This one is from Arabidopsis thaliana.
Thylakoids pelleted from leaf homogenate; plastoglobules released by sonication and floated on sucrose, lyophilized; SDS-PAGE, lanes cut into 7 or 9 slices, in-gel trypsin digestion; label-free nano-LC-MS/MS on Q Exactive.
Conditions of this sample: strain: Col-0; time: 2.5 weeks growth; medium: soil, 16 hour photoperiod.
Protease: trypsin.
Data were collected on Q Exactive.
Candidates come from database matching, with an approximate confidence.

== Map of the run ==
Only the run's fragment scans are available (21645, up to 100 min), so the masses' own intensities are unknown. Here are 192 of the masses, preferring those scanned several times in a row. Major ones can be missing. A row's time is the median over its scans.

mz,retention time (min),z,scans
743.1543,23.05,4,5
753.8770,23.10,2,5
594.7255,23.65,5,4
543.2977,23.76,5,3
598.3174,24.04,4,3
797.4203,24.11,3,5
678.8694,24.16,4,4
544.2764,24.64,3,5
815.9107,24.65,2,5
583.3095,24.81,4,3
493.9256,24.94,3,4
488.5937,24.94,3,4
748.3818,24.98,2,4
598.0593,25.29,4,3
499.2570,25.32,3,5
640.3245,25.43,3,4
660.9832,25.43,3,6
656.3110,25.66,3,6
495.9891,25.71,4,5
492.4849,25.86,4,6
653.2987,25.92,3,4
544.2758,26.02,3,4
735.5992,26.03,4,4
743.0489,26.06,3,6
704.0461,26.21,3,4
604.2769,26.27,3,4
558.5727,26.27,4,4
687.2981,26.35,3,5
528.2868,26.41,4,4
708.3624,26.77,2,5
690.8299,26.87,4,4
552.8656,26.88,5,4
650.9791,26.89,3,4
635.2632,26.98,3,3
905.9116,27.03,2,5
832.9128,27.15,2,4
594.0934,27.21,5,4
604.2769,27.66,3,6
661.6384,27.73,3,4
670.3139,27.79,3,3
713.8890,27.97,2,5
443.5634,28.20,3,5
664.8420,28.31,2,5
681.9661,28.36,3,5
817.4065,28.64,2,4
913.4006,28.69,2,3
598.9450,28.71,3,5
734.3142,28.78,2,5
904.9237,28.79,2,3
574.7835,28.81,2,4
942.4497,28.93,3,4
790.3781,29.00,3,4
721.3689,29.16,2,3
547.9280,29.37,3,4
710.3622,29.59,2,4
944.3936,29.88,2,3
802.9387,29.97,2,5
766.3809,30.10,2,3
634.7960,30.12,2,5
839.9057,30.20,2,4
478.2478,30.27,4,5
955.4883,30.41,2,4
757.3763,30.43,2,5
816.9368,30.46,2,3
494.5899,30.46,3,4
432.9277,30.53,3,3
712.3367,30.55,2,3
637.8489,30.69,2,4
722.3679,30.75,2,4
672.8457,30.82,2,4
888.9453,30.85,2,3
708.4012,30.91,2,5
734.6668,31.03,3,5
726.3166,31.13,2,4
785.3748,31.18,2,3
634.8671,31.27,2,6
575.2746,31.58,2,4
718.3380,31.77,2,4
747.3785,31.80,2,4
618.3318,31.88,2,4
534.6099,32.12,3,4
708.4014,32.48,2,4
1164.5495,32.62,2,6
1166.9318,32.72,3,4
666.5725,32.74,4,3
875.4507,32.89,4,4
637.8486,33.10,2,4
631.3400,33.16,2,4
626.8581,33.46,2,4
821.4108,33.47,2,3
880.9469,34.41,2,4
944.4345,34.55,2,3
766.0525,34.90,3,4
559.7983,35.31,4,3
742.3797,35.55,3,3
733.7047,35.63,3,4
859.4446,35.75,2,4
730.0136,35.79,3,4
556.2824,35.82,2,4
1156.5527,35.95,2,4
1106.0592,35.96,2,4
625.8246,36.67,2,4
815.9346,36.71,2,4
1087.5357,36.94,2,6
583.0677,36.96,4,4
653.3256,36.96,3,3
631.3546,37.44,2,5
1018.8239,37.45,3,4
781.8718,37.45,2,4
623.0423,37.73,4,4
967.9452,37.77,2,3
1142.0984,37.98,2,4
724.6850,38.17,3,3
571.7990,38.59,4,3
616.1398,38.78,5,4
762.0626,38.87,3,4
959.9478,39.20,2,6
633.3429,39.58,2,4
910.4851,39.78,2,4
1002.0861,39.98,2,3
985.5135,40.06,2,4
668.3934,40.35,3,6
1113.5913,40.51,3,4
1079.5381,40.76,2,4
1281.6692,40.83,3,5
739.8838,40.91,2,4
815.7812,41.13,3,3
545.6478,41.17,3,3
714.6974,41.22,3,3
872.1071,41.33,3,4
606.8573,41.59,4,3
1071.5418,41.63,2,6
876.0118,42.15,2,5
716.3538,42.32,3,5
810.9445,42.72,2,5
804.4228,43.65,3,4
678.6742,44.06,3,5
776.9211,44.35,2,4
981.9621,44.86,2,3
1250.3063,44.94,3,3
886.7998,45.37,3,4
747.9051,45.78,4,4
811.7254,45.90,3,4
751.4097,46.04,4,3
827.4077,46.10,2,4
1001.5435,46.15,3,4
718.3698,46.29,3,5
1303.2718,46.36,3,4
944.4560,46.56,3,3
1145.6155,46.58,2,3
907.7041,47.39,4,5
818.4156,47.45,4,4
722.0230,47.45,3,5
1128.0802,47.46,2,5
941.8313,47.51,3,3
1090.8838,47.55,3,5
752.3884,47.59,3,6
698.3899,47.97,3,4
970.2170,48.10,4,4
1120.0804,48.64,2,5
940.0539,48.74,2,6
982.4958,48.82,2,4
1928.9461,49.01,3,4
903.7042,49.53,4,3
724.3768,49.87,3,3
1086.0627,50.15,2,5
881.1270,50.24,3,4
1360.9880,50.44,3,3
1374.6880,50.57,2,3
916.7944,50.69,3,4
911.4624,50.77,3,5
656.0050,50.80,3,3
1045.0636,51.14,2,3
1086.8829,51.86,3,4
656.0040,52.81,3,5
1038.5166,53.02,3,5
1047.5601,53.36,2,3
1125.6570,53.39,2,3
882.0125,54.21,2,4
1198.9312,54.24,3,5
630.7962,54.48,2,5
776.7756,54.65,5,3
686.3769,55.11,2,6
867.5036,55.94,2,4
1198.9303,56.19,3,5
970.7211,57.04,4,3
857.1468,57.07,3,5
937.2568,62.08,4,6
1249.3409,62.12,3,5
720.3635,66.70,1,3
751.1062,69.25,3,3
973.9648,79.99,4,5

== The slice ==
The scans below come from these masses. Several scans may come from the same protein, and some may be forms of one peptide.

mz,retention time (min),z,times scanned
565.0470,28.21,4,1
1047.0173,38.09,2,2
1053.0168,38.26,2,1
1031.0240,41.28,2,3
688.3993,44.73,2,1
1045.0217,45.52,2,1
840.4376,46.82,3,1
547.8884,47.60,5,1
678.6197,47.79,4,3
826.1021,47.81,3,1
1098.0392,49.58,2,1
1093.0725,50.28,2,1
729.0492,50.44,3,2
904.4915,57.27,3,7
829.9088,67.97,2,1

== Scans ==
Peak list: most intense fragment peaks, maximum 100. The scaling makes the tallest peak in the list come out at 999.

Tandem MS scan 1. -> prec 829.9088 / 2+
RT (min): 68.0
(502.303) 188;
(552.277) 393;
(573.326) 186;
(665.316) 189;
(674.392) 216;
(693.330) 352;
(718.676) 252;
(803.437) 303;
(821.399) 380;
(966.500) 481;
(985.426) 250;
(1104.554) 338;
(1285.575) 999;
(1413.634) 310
First choice: [+27.9949]-IVGEEHYETAQQVK
Confidence in the match: probable, 85%
Matched peaks: 502.303 [y4] | 552.277 [y9 2+] | 573.326 [y5] | 674.392 [y6] | 693.330 [b6] | 803.437 [y7] | 821.399 [p-NH3 2+] | 966.500 [y8] | 985.426 [b8] | 1285.575 [b11] | 1413.634 [b12]

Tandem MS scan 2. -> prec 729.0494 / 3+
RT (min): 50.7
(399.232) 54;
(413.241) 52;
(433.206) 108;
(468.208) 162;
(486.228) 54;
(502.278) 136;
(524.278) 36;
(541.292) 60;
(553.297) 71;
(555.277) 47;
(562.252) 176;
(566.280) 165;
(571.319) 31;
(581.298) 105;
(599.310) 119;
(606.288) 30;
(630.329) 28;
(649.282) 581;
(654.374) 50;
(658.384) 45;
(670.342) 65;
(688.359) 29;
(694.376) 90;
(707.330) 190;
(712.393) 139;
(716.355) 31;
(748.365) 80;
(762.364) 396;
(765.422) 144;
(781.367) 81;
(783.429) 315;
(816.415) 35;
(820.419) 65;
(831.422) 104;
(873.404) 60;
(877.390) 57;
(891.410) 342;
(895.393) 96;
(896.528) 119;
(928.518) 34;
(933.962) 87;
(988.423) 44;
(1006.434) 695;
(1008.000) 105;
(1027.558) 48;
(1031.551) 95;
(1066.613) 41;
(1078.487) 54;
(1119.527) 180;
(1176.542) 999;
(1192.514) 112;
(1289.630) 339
First choice: ELQDIIAILGLDELSEE[+14.0157]DR
Confidence in the match: uncertain, 55%
Alternative assignments: ELQDIIAILGLDELSEED[+14.0157]R [outside chance, 25%]; ELQDIIAILGLDELSEEDR[+14.0157] [outside chance, 5%]
Same sequence; the site is what is uncertain.
Matched peaks, taking the likeliest candidate: 413.241 [int. DIIA] | 433.206 [y3] | 468.208 [b4-H2O] | 486.228 [b4] | 562.252 [y4] | 581.298 [b5-H2O] | 599.310 [b5] | 649.282 [y5] | 694.376 [b6-H2O] | 712.393 [b6] | 762.364 [y6] | 765.422 [b7-H2O] | 783.429 [b7] | 873.404 [y7-H2O] | 891.410 [y7] | 896.528 [b8] | 988.423 [y8-H2O] | 1006.434 [y8] | 1066.613 [b10] | 1119.527 [y9] | 1176.542 [y10] | 1289.630 [y11]

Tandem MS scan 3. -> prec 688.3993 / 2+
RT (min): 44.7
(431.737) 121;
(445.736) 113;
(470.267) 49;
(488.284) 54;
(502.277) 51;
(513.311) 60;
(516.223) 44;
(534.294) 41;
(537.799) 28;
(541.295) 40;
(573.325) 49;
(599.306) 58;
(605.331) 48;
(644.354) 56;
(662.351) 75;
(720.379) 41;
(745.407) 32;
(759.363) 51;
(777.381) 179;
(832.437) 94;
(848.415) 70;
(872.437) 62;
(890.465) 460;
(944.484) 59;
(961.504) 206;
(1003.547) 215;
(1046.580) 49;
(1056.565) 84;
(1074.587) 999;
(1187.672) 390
First choice: YKELQDIIAILG
Confidence in the match: secure, 99%
Matched peaks: 445.736 [b7 2+] | 502.277 [b8 2+] | 534.294 [b4] | 537.799 [b9 2+] | 662.351 [b5] | 759.363 [b6-H2O] | 777.381 [b6] | 890.465 [b7] | 1003.547 [b8] | 1074.587 [b9] | 1187.672 [b10]

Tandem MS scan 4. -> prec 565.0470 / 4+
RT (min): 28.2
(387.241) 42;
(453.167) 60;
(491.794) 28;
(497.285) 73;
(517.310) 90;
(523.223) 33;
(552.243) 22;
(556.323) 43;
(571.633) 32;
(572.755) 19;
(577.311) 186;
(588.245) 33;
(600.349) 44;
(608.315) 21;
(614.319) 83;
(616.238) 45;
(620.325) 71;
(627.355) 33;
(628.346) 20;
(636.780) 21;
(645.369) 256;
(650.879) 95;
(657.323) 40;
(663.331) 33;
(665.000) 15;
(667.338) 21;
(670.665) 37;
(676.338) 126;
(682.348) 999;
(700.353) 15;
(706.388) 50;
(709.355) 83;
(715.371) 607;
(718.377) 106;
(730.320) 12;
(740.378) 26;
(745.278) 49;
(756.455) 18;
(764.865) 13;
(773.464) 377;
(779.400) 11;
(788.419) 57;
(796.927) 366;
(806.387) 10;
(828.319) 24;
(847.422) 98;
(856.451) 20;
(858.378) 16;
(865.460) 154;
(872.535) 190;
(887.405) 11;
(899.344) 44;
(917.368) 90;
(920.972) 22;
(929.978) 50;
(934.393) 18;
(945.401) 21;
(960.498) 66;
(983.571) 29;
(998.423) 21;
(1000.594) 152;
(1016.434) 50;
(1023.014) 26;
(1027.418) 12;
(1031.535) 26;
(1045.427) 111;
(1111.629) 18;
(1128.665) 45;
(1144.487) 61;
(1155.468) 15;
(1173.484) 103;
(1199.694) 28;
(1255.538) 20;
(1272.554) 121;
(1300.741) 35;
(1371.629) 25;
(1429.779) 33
First choice: IVGEEHYETAQQVKQTLQR
Confidence in the match: secure, 99%
Matched peaks: 387.241 [y6 2+] | 491.794 [y8-H2O 2+] | 517.310 [y4] | 556.323 [y9-NH3 2+] | 577.311 [y14 3+] | 600.349 [y10 2+] | 620.325 [y15 3+] | 627.355 [y5-H2O] | 628.346 [y5-NH3] | 645.369 [y5] | 650.879 [y11 2+] | 663.331 [y16 3+] | 682.348 [y17 3+] | 706.388 [y12-H2O 2+] | 715.371 [y18 3+] | 756.455 [y6-NH3] | 773.464 [y6] | 788.419 [y13-NH3 2+] | 796.927 [y13 2+] | 856.451 [y14-H2O 2+] | 865.460 [y14 2+] | 872.535 [y7] | 920.972 [y15-H2O 2+] | 929.978 [y15 2+] | 983.571 [y8-NH3] | 1000.594 [y8] | 1023.014 [y17 2+] | 1111.629 [y9-NH3] | 1128.665 [y9] | 1199.694 [y10] | 1300.741 [y11] | 1429.779 [y12]

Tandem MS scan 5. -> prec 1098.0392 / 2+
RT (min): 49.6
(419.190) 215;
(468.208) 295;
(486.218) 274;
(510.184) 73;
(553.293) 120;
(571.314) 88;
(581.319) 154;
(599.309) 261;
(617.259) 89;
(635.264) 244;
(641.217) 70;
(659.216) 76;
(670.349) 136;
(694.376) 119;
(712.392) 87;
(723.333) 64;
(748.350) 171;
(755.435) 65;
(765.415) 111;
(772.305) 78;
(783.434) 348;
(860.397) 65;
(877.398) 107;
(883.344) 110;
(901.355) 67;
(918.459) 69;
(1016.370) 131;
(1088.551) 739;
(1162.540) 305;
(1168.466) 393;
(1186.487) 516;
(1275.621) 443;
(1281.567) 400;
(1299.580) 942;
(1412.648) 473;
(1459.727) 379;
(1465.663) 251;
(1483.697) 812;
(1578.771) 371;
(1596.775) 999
First choice: ELQDIIAILGLDELSEEDR with an aluminium ion in place of three protons (+23.958 Da); the site is not settled
Confidence in the match: probable, 90%
Matched peaks: 419.190 [y3] | 468.208 [b4-H2O] | 486.218 [b4] | 571.314 [a5] | 599.309 [b5] | 617.259 [y5-H2O] | 635.264 [y5] | 694.376 [b6-H2O] | 712.392 [b6] | 748.350 [y6] | 755.435 [a7] | 765.415 [b7-H2O] | 783.434 [b7] | 877.398 [y7] | 1016.370 [y8] | 1168.466 [y10-H2O] | 1186.487 [y10] | 1281.567 [y11-H2O] | 1299.580 [y11] | 1412.648 [y12] | 1465.663 [y13-H2O] | 1483.697 [y13] | 1578.771 [y14-H2O] | 1596.775 [y14]

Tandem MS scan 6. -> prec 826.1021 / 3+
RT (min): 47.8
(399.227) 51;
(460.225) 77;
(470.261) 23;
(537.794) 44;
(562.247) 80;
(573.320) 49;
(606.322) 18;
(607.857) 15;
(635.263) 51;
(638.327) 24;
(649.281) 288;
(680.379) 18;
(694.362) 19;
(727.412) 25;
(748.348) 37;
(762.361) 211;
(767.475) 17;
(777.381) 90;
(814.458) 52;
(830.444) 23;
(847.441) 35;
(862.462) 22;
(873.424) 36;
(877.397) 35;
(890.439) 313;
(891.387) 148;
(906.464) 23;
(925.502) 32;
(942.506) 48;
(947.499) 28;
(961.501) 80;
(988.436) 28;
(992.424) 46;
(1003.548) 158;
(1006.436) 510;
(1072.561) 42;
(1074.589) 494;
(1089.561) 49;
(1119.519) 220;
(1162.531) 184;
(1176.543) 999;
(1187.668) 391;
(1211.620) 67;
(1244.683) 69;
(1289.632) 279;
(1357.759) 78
First choice: YKELQDIIAILGLDELSE[+14.0157]EDR
Confidence in the match: outside chance, 35%
Alternative assignments: YKELQDIIAILGLDELSEE[+14.0157]DR [outside chance, 35%]; YKELQDIIAILGLDELSEED[+14.0157]R [outside chance, 15%]
Same sequence; the site is what is uncertain.
Matched peaks, taking the likeliest candidate: 399.227 [int. LGLD] | 470.261 [int. LQDI] | 537.794 [b9 2+] | 562.247 [y4] | 649.281 [y5] | 727.412 [b13-NH3 2+] | 762.361 [y6] | 777.381 [b6] | 1003.548 [b8] | 1006.436 [y8] | 1074.589 [b9] | 1119.519 [y9] | 1176.543 [y10] | 1187.668 [b10] | 1289.632 [y11]

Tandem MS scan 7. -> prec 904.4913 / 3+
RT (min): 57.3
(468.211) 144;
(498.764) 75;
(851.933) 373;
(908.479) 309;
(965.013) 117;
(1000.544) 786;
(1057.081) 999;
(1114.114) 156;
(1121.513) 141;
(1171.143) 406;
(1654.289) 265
First choice: ELQDIIAILGLDELSEEDRLTVAR
Confidence in the match: probable, 90%
Matched peaks: 468.211 [b4-H2O] | 851.933 [y15 2+] | 908.479 [y16 2+] | 965.013 [y17 2+] | 1000.544 [y18 2+] | 1057.081 [y19 2+] | 1171.143 [y21 2+]

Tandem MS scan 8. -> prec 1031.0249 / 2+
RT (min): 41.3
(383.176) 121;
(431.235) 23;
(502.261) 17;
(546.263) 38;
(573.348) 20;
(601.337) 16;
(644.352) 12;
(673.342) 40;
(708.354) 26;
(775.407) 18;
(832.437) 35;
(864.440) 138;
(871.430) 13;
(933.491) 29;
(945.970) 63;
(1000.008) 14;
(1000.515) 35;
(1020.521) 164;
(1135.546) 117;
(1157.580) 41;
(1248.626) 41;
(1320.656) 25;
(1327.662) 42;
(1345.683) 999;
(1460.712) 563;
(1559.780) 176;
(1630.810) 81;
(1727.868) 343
First choice: GIYPAVDPLDSTSTMLQPR
Confidence in the match: secure, 99%
Matched peaks: 431.235 [b4] | 601.337 [b6] | 644.352 [y5] | 673.342 [y12 2+] | 832.437 [y7] | 864.440 [y16 2+] | 933.491 [y8] | 945.970 [y17 2+] | 1020.521 [y9] | 1135.546 [y10] | 1248.626 [y11] | 1327.662 [y12-H2O] | 1345.683 [y12] | 1460.712 [y13] | 1559.780 [y14] | 1630.810 [y15] | 1727.868 [y16]

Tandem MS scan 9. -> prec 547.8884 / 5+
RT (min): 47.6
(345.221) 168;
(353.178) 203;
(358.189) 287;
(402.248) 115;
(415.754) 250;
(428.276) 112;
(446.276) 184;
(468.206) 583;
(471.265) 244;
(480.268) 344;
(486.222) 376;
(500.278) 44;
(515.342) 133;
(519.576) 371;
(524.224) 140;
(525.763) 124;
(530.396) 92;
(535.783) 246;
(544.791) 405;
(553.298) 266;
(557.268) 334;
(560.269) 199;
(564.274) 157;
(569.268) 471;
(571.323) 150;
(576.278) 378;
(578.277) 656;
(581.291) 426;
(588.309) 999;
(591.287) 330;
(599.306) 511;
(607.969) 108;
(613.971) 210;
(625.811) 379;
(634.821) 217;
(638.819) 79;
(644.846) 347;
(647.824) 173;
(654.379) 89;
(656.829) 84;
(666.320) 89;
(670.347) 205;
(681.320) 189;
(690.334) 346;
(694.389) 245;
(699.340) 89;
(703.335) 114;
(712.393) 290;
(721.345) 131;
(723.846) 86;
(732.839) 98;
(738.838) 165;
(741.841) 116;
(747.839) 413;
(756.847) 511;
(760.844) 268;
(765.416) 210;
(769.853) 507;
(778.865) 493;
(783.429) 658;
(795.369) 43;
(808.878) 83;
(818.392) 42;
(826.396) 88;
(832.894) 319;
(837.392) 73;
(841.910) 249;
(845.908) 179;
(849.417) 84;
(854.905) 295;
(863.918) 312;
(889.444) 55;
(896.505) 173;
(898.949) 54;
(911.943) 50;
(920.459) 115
Against scan 5, this peptide measures about 540.34 Da heavier. Shared peaks include that scan's b4, b5, b6 and b7.
First choice: ELQDIIAILGLDELSEEDRLTVAR plus an aluminium ion in place of three protons (+23.958 Da), site not determined
Confidence in the match: probable, 90%
Matched peaks: 345.221 [y3] | 353.178 [b3-H2O] | 415.754 [y7 2+] | 446.276 [y4] | 468.206 [b4-H2O] | 471.265 [y8-H2O 2+] | 480.268 [y8 2+] | 486.222 [b4] | 519.576 [y13 3+] | 535.783 [y9-H2O 2+] | 544.791 [y9 2+] | 557.268 [y14 3+] | 576.278 [y15 3+] | 581.291 [b5-H2O] | 588.309 [y10 2+] | 599.306 [b5] | 613.971 [y16 3+] | 644.846 [y11 2+] | 694.389 [b6-H2O] | 712.393 [b6] | 721.345 [y12 2+] | 765.416 [b7-H2O] | 769.853 [y13-H2O 2+] | 778.865 [y13 2+] | 783.429 [b7] | 826.396 [y14-H2O 2+] | 854.905 [y15-H2O 2+] | 863.918 [y15 2+] | 896.505 [b8] | 911.943 [y16-NH3 2+] | 920.459 [y16 2+]

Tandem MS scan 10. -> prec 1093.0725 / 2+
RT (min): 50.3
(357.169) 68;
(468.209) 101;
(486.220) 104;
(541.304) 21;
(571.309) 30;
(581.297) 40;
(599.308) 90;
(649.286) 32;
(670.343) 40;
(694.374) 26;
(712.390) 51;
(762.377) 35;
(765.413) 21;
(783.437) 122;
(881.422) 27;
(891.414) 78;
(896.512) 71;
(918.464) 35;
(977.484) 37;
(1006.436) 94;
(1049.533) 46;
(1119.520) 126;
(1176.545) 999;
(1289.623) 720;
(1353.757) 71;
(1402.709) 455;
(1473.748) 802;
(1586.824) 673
First choice: ELQDIIAILGLDELSE[+14.0157]EDR
Confidence in the match: outside chance, 35%
Alternative assignments: ELQDIIAILGLDELSEE[+14.0157]DR [outside chance, 35%]; ELQDIIAILGLDELSEED[+14.0157]R [outside chance, 15%]
Same sequence; the site is what is uncertain.
Matched peaks, taking the likeliest candidate: 468.209 [b4-H2O] | 486.220 [b4] | 571.309 [a5] | 581.297 [b5-H2O] | 599.308 [b5] | 649.286 [y5] | 694.374 [b6-H2O] | 712.390 [b6] | 762.377 [y6] | 765.413 [b7-H2O] | 783.437 [b7] | 891.414 [y7] | 896.512 [b8] | 1006.436 [y8] | 1119.520 [y9] | 1176.545 [y10] | 1289.623 [y11] | 1402.709 [y12] | 1473.748 [y13] | 1586.824 [y14]

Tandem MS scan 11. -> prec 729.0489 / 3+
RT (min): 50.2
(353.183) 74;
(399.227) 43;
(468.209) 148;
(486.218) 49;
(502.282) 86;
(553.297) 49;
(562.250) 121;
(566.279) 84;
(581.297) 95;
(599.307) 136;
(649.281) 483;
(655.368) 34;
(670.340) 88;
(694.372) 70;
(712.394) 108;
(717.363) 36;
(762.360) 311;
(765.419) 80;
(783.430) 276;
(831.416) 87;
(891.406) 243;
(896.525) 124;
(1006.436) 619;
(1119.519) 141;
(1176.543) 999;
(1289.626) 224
First choice: ELQDIIAILGLDELSE[+14.0157]EDR
Confidence in the match: outside chance, 35%
Alternative assignments: ELQDIIAILGLDELSEE[+14.0157]DR [outside chance, 35%]; ELQDIIAILGLDELSEED[+14.0157]R [outside chance, 15%]
Same sequence; the site is what is uncertain.
Matched peaks, taking the likeliest candidate: 353.183 [b3-H2O] | 399.227 [int. LGLD] | 468.209 [b4-H2O] | 486.218 [b4] | 562.250 [y4] | 581.297 [b5-H2O] | 599.307 [b5] | 649.281 [y5] | 694.372 [b6-H2O] | 712.394 [b6] | 762.360 [y6] | 765.419 [b7-H2O] | 783.430 [b7] | 891.406 [y7] | 896.525 [b8] | 1006.436 [y8] | 1119.519 [y9] | 1176.543 [y10] | 1289.626 [y11]

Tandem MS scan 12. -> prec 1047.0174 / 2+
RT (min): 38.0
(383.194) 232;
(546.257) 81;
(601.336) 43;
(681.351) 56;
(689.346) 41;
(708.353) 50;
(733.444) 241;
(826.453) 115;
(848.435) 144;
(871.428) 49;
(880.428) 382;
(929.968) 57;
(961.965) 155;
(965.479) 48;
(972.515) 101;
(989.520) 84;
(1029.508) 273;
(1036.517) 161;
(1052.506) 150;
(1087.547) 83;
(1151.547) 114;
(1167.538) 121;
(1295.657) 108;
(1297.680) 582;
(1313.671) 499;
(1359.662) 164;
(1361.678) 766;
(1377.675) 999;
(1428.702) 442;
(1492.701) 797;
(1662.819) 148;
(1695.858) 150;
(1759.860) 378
First choice: unknown

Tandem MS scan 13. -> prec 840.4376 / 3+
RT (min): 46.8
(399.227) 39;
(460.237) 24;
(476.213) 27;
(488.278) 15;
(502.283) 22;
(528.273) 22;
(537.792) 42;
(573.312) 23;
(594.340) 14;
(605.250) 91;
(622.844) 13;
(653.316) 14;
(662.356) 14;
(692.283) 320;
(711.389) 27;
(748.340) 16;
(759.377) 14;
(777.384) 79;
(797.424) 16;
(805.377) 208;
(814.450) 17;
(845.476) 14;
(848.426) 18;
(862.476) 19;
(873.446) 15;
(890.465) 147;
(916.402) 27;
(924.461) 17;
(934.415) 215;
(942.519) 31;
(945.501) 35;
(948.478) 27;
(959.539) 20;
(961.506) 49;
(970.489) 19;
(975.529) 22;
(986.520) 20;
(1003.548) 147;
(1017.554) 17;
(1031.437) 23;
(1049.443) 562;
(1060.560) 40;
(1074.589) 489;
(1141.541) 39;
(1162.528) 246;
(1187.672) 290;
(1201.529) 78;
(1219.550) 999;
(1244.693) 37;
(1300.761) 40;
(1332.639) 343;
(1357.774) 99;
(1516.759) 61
First choice: YKELQDIIAILGLDELSEE[+57.0215]DR
Confidence in the match: uncertain, 45%
Alternative assignments: YKELQDIIAILGLDELSEED[+57.0215]R [outside chance, 25%]
Same sequence; the site is what is uncertain.
Matched peaks, taking the likeliest candidate: 399.227 [int. LGLD] | 476.213 [y3] | 502.283 [b8 2+] | 537.792 [b9 2+] | 594.340 [b10 2+] | 605.250 [y4] | 662.356 [b5] | 692.283 [y5] | 759.377 [b6-H2O] | 777.384 [b6] | 805.377 [y6] | 862.476 [a7] | 873.446 [b7-NH3] | 890.465 [b7] | 916.402 [y7-H2O] | 934.415 [y7] | 986.520 [b8-NH3] | 1003.548 [b8] | 1031.437 [y8-H2O] | 1049.443 [y8] | 1074.589 [b9] | 1162.528 [y9] | 1187.672 [b10] | 1201.529 [y10-H2O] | 1219.550 [y10] | 1300.761 [b11] | 1332.639 [y11] | 1357.774 [b12] | 1516.759 [y13]

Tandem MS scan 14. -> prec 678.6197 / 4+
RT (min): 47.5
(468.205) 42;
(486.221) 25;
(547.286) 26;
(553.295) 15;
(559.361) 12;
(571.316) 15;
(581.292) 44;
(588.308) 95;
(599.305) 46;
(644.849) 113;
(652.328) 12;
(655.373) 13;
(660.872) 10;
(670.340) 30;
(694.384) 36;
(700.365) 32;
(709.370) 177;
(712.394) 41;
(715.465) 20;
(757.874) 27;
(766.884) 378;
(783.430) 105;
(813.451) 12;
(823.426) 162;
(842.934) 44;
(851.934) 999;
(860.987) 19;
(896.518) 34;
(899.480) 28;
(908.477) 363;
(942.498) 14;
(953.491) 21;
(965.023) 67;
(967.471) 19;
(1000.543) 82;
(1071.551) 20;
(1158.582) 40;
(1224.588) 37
The same neutral mass as scan 7, at another charge, but 10 min earlier. Shared peaks include scan 7's y15 2+, y16 2+, y17 2+ and y18 2+.
First choice: ELQDIIAILGLDELSEEDRLTVAR
Confidence in the match: secure, 99%
Matched peaks: 468.205 [b4-H2O] | 486.221 [b4] | 559.361 [y5] | 581.292 [b5-H2O] | 588.308 [y10 2+] | 599.305 [b5] | 644.849 [y11 2+] | 694.384 [b6-H2O] | 700.365 [y12-H2O 2+] | 709.370 [y12 2+] | 712.394 [b6] | 715.465 [y6] | 757.874 [y13-H2O 2+] | 766.884 [y13 2+] | 783.430 [b7] | 813.451 [y7-NH3] | 823.426 [y14 2+] | 842.934 [y15-H2O 2+] | 851.934 [y15 2+] | 896.518 [b8] | 899.480 [y16-H2O 2+] | 908.477 [y16 2+] | 942.498 [y8-NH3] | 965.023 [y17 2+] | 1000.543 [y18 2+] | 1071.551 [y9-NH3] | 1158.582 [y10-NH3]

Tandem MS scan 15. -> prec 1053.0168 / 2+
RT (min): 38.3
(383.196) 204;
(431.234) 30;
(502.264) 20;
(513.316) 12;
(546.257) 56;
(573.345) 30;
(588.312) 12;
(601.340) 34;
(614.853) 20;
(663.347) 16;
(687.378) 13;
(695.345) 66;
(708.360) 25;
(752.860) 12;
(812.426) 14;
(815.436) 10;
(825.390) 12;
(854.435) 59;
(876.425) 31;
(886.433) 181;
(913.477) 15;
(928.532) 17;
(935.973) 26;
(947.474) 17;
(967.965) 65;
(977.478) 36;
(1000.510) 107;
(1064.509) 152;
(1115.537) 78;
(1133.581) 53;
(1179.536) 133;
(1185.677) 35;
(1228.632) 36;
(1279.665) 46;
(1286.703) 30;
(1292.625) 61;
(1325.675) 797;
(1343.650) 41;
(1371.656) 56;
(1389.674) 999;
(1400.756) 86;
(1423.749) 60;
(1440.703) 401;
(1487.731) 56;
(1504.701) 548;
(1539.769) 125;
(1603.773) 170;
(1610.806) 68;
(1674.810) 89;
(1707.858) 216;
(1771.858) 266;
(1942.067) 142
Compared with scan 8, this peptide measures about 43.98 Da heavier. Recurring here: that scan's b4 and b6. Moved by the same mass: that scan's y7 to 876.425, y8 to 977.478, y9 to 1064.509, y10 to 1179.536, y11 to 1292.625.
First choice: GIYPAVDPLDSTS[+27.9949]TM[+15.9949]LQPR
Confidence in the match: uncertain, 60%
Alternative assignments: GIYPAVDPLDSTST[+27.9949]M[+15.9949]LQPR [outside chance, 30%]
Same sequence; the site is what is uncertain.
Matched peaks, taking the likeliest candidate: 383.196 [int. PAVD] | 431.234 [b4] | 502.264 [b5] | 513.316 [y4] | 573.345 [a6] | 601.340 [b6] | 695.345 [y12 2+] | 752.860 [y13 2+] | 812.426 [y7-CH4SO] | 854.435 [y16-CH4SO 2+] | 876.425 [y7] | 886.433 [y16 2+] | 913.477 [y8-CH4SO] | 935.973 [y17-CH4SO 2+] | 967.965 [y17 2+] | 977.478 [y8] | 1000.510 [y9-CH4SO] | 1064.509 [y9] | 1115.537 [y10-CH4SO] | 1179.536 [y10] | 1292.625 [y11] | 1325.675 [y12-CH4SO] | 1371.656 [y12-H2O] | 1389.674 [y12] | 1440.703 [y13-CH4SO] | 1504.701 [y13] | 1539.769 [y14-CH4SO] | 1603.773 [y14] | 1610.806 [y15-CH4SO] | 1674.810 [y15] | 1707.858 [y16-CH4SO] | 1771.858 [y16]

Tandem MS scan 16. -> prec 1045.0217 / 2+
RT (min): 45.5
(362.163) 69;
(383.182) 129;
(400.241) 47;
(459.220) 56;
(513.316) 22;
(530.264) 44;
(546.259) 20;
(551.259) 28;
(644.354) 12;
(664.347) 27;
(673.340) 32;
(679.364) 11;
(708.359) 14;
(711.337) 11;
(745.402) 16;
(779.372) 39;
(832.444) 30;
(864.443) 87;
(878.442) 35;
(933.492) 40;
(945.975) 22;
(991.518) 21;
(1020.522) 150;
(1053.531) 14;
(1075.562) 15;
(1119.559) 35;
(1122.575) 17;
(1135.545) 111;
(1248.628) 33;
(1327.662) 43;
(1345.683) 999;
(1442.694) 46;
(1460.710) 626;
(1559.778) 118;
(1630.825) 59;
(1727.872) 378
Compared with scan 8, the neutral mass is about 27.99 Da heavier. Shared peaks include that scan's y12, y12 2+, y13, y14, y15, y16, y16 2+ and y17 2+. Moved by the same mass: that scan's b4 to 459.220.
First choice: [+27.9949]-GIYPAVDPLDSTSTMLQPR
Confidence in the match: probable, 85%
Matched peaks: 459.220 [b4] | 513.316 [y4] | 530.264 [b5] | 644.354 [y5] | 664.347 [y12-H2O 2+] | 673.340 [y12 2+] | 745.402 [y6] | 832.444 [y7] | 864.443 [y16 2+] | 933.492 [y8] | 945.975 [y17 2+] | 1020.522 [y9] | 1135.545 [y10] | 1248.628 [y11] | 1327.662 [y12-H2O] | 1345.683 [y12] | 1442.694 [y13-H2O] | 1460.710 [y13] | 1559.778 [y14] | 1630.825 [y15] | 1727.872 [y16]

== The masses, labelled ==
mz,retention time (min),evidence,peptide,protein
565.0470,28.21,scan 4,IVGEEHYETAQQVKQTLQR,atpB
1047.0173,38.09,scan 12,unlabelled,-
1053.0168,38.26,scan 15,GIYPAVDPLDSTS[+27.9949]TM[+15.9949]LQPR (site uncertain),atpB
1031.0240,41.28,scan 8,GIYPAVDPLDSTSTMLQPR,atpB
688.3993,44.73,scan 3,YKELQDIIAILG,atpB
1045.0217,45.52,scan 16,[+27.9949]-GIYPAVDPLDSTSTMLQPR,atpB
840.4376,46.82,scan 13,YKELQDIIAILGLDELSEE[+57.0215]DR (only a guess),"atpB, if the peptide is right"
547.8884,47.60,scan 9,"ELQDIIAILGLDELSEEDRLTVAR plus an aluminium ion in place of three protons (+23.958 Da), site not determined",atpB
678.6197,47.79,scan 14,ELQDIIAILGLDELSEEDRLTVAR,atpB
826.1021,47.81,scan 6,YKELQDIIAILGLDELSE[+14.0157]EDR (site uncertain),atpB
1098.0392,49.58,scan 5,ELQDIIAILGLDELSEEDR with an aluminium ion in place of three protons (+23.958 Da) (unlocalised),atpB
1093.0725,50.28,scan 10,ELQDIIAILGLDELSE[+14.0157]EDR (site uncertain),atpB
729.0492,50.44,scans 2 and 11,ELQDIIAILGLDELSEE[+14.0157]DR (site uncertain),atpB
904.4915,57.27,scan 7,ELQDIIAILGLDELSEEDRLTVAR,atpB
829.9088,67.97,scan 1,[+27.9949]-IVGEEHYETAQQVK,atpB

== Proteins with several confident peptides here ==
- Scans 1, 2, 3, 4, 5, 6, 7, 8, 9, 10, 11, 14, 15 and 16: 7 peptides of ATP synthase subunit beta, chloroplastic (atpB, P19366). These scans cover residues 360-423 of its 498 residues. Scan 13 may belong here too.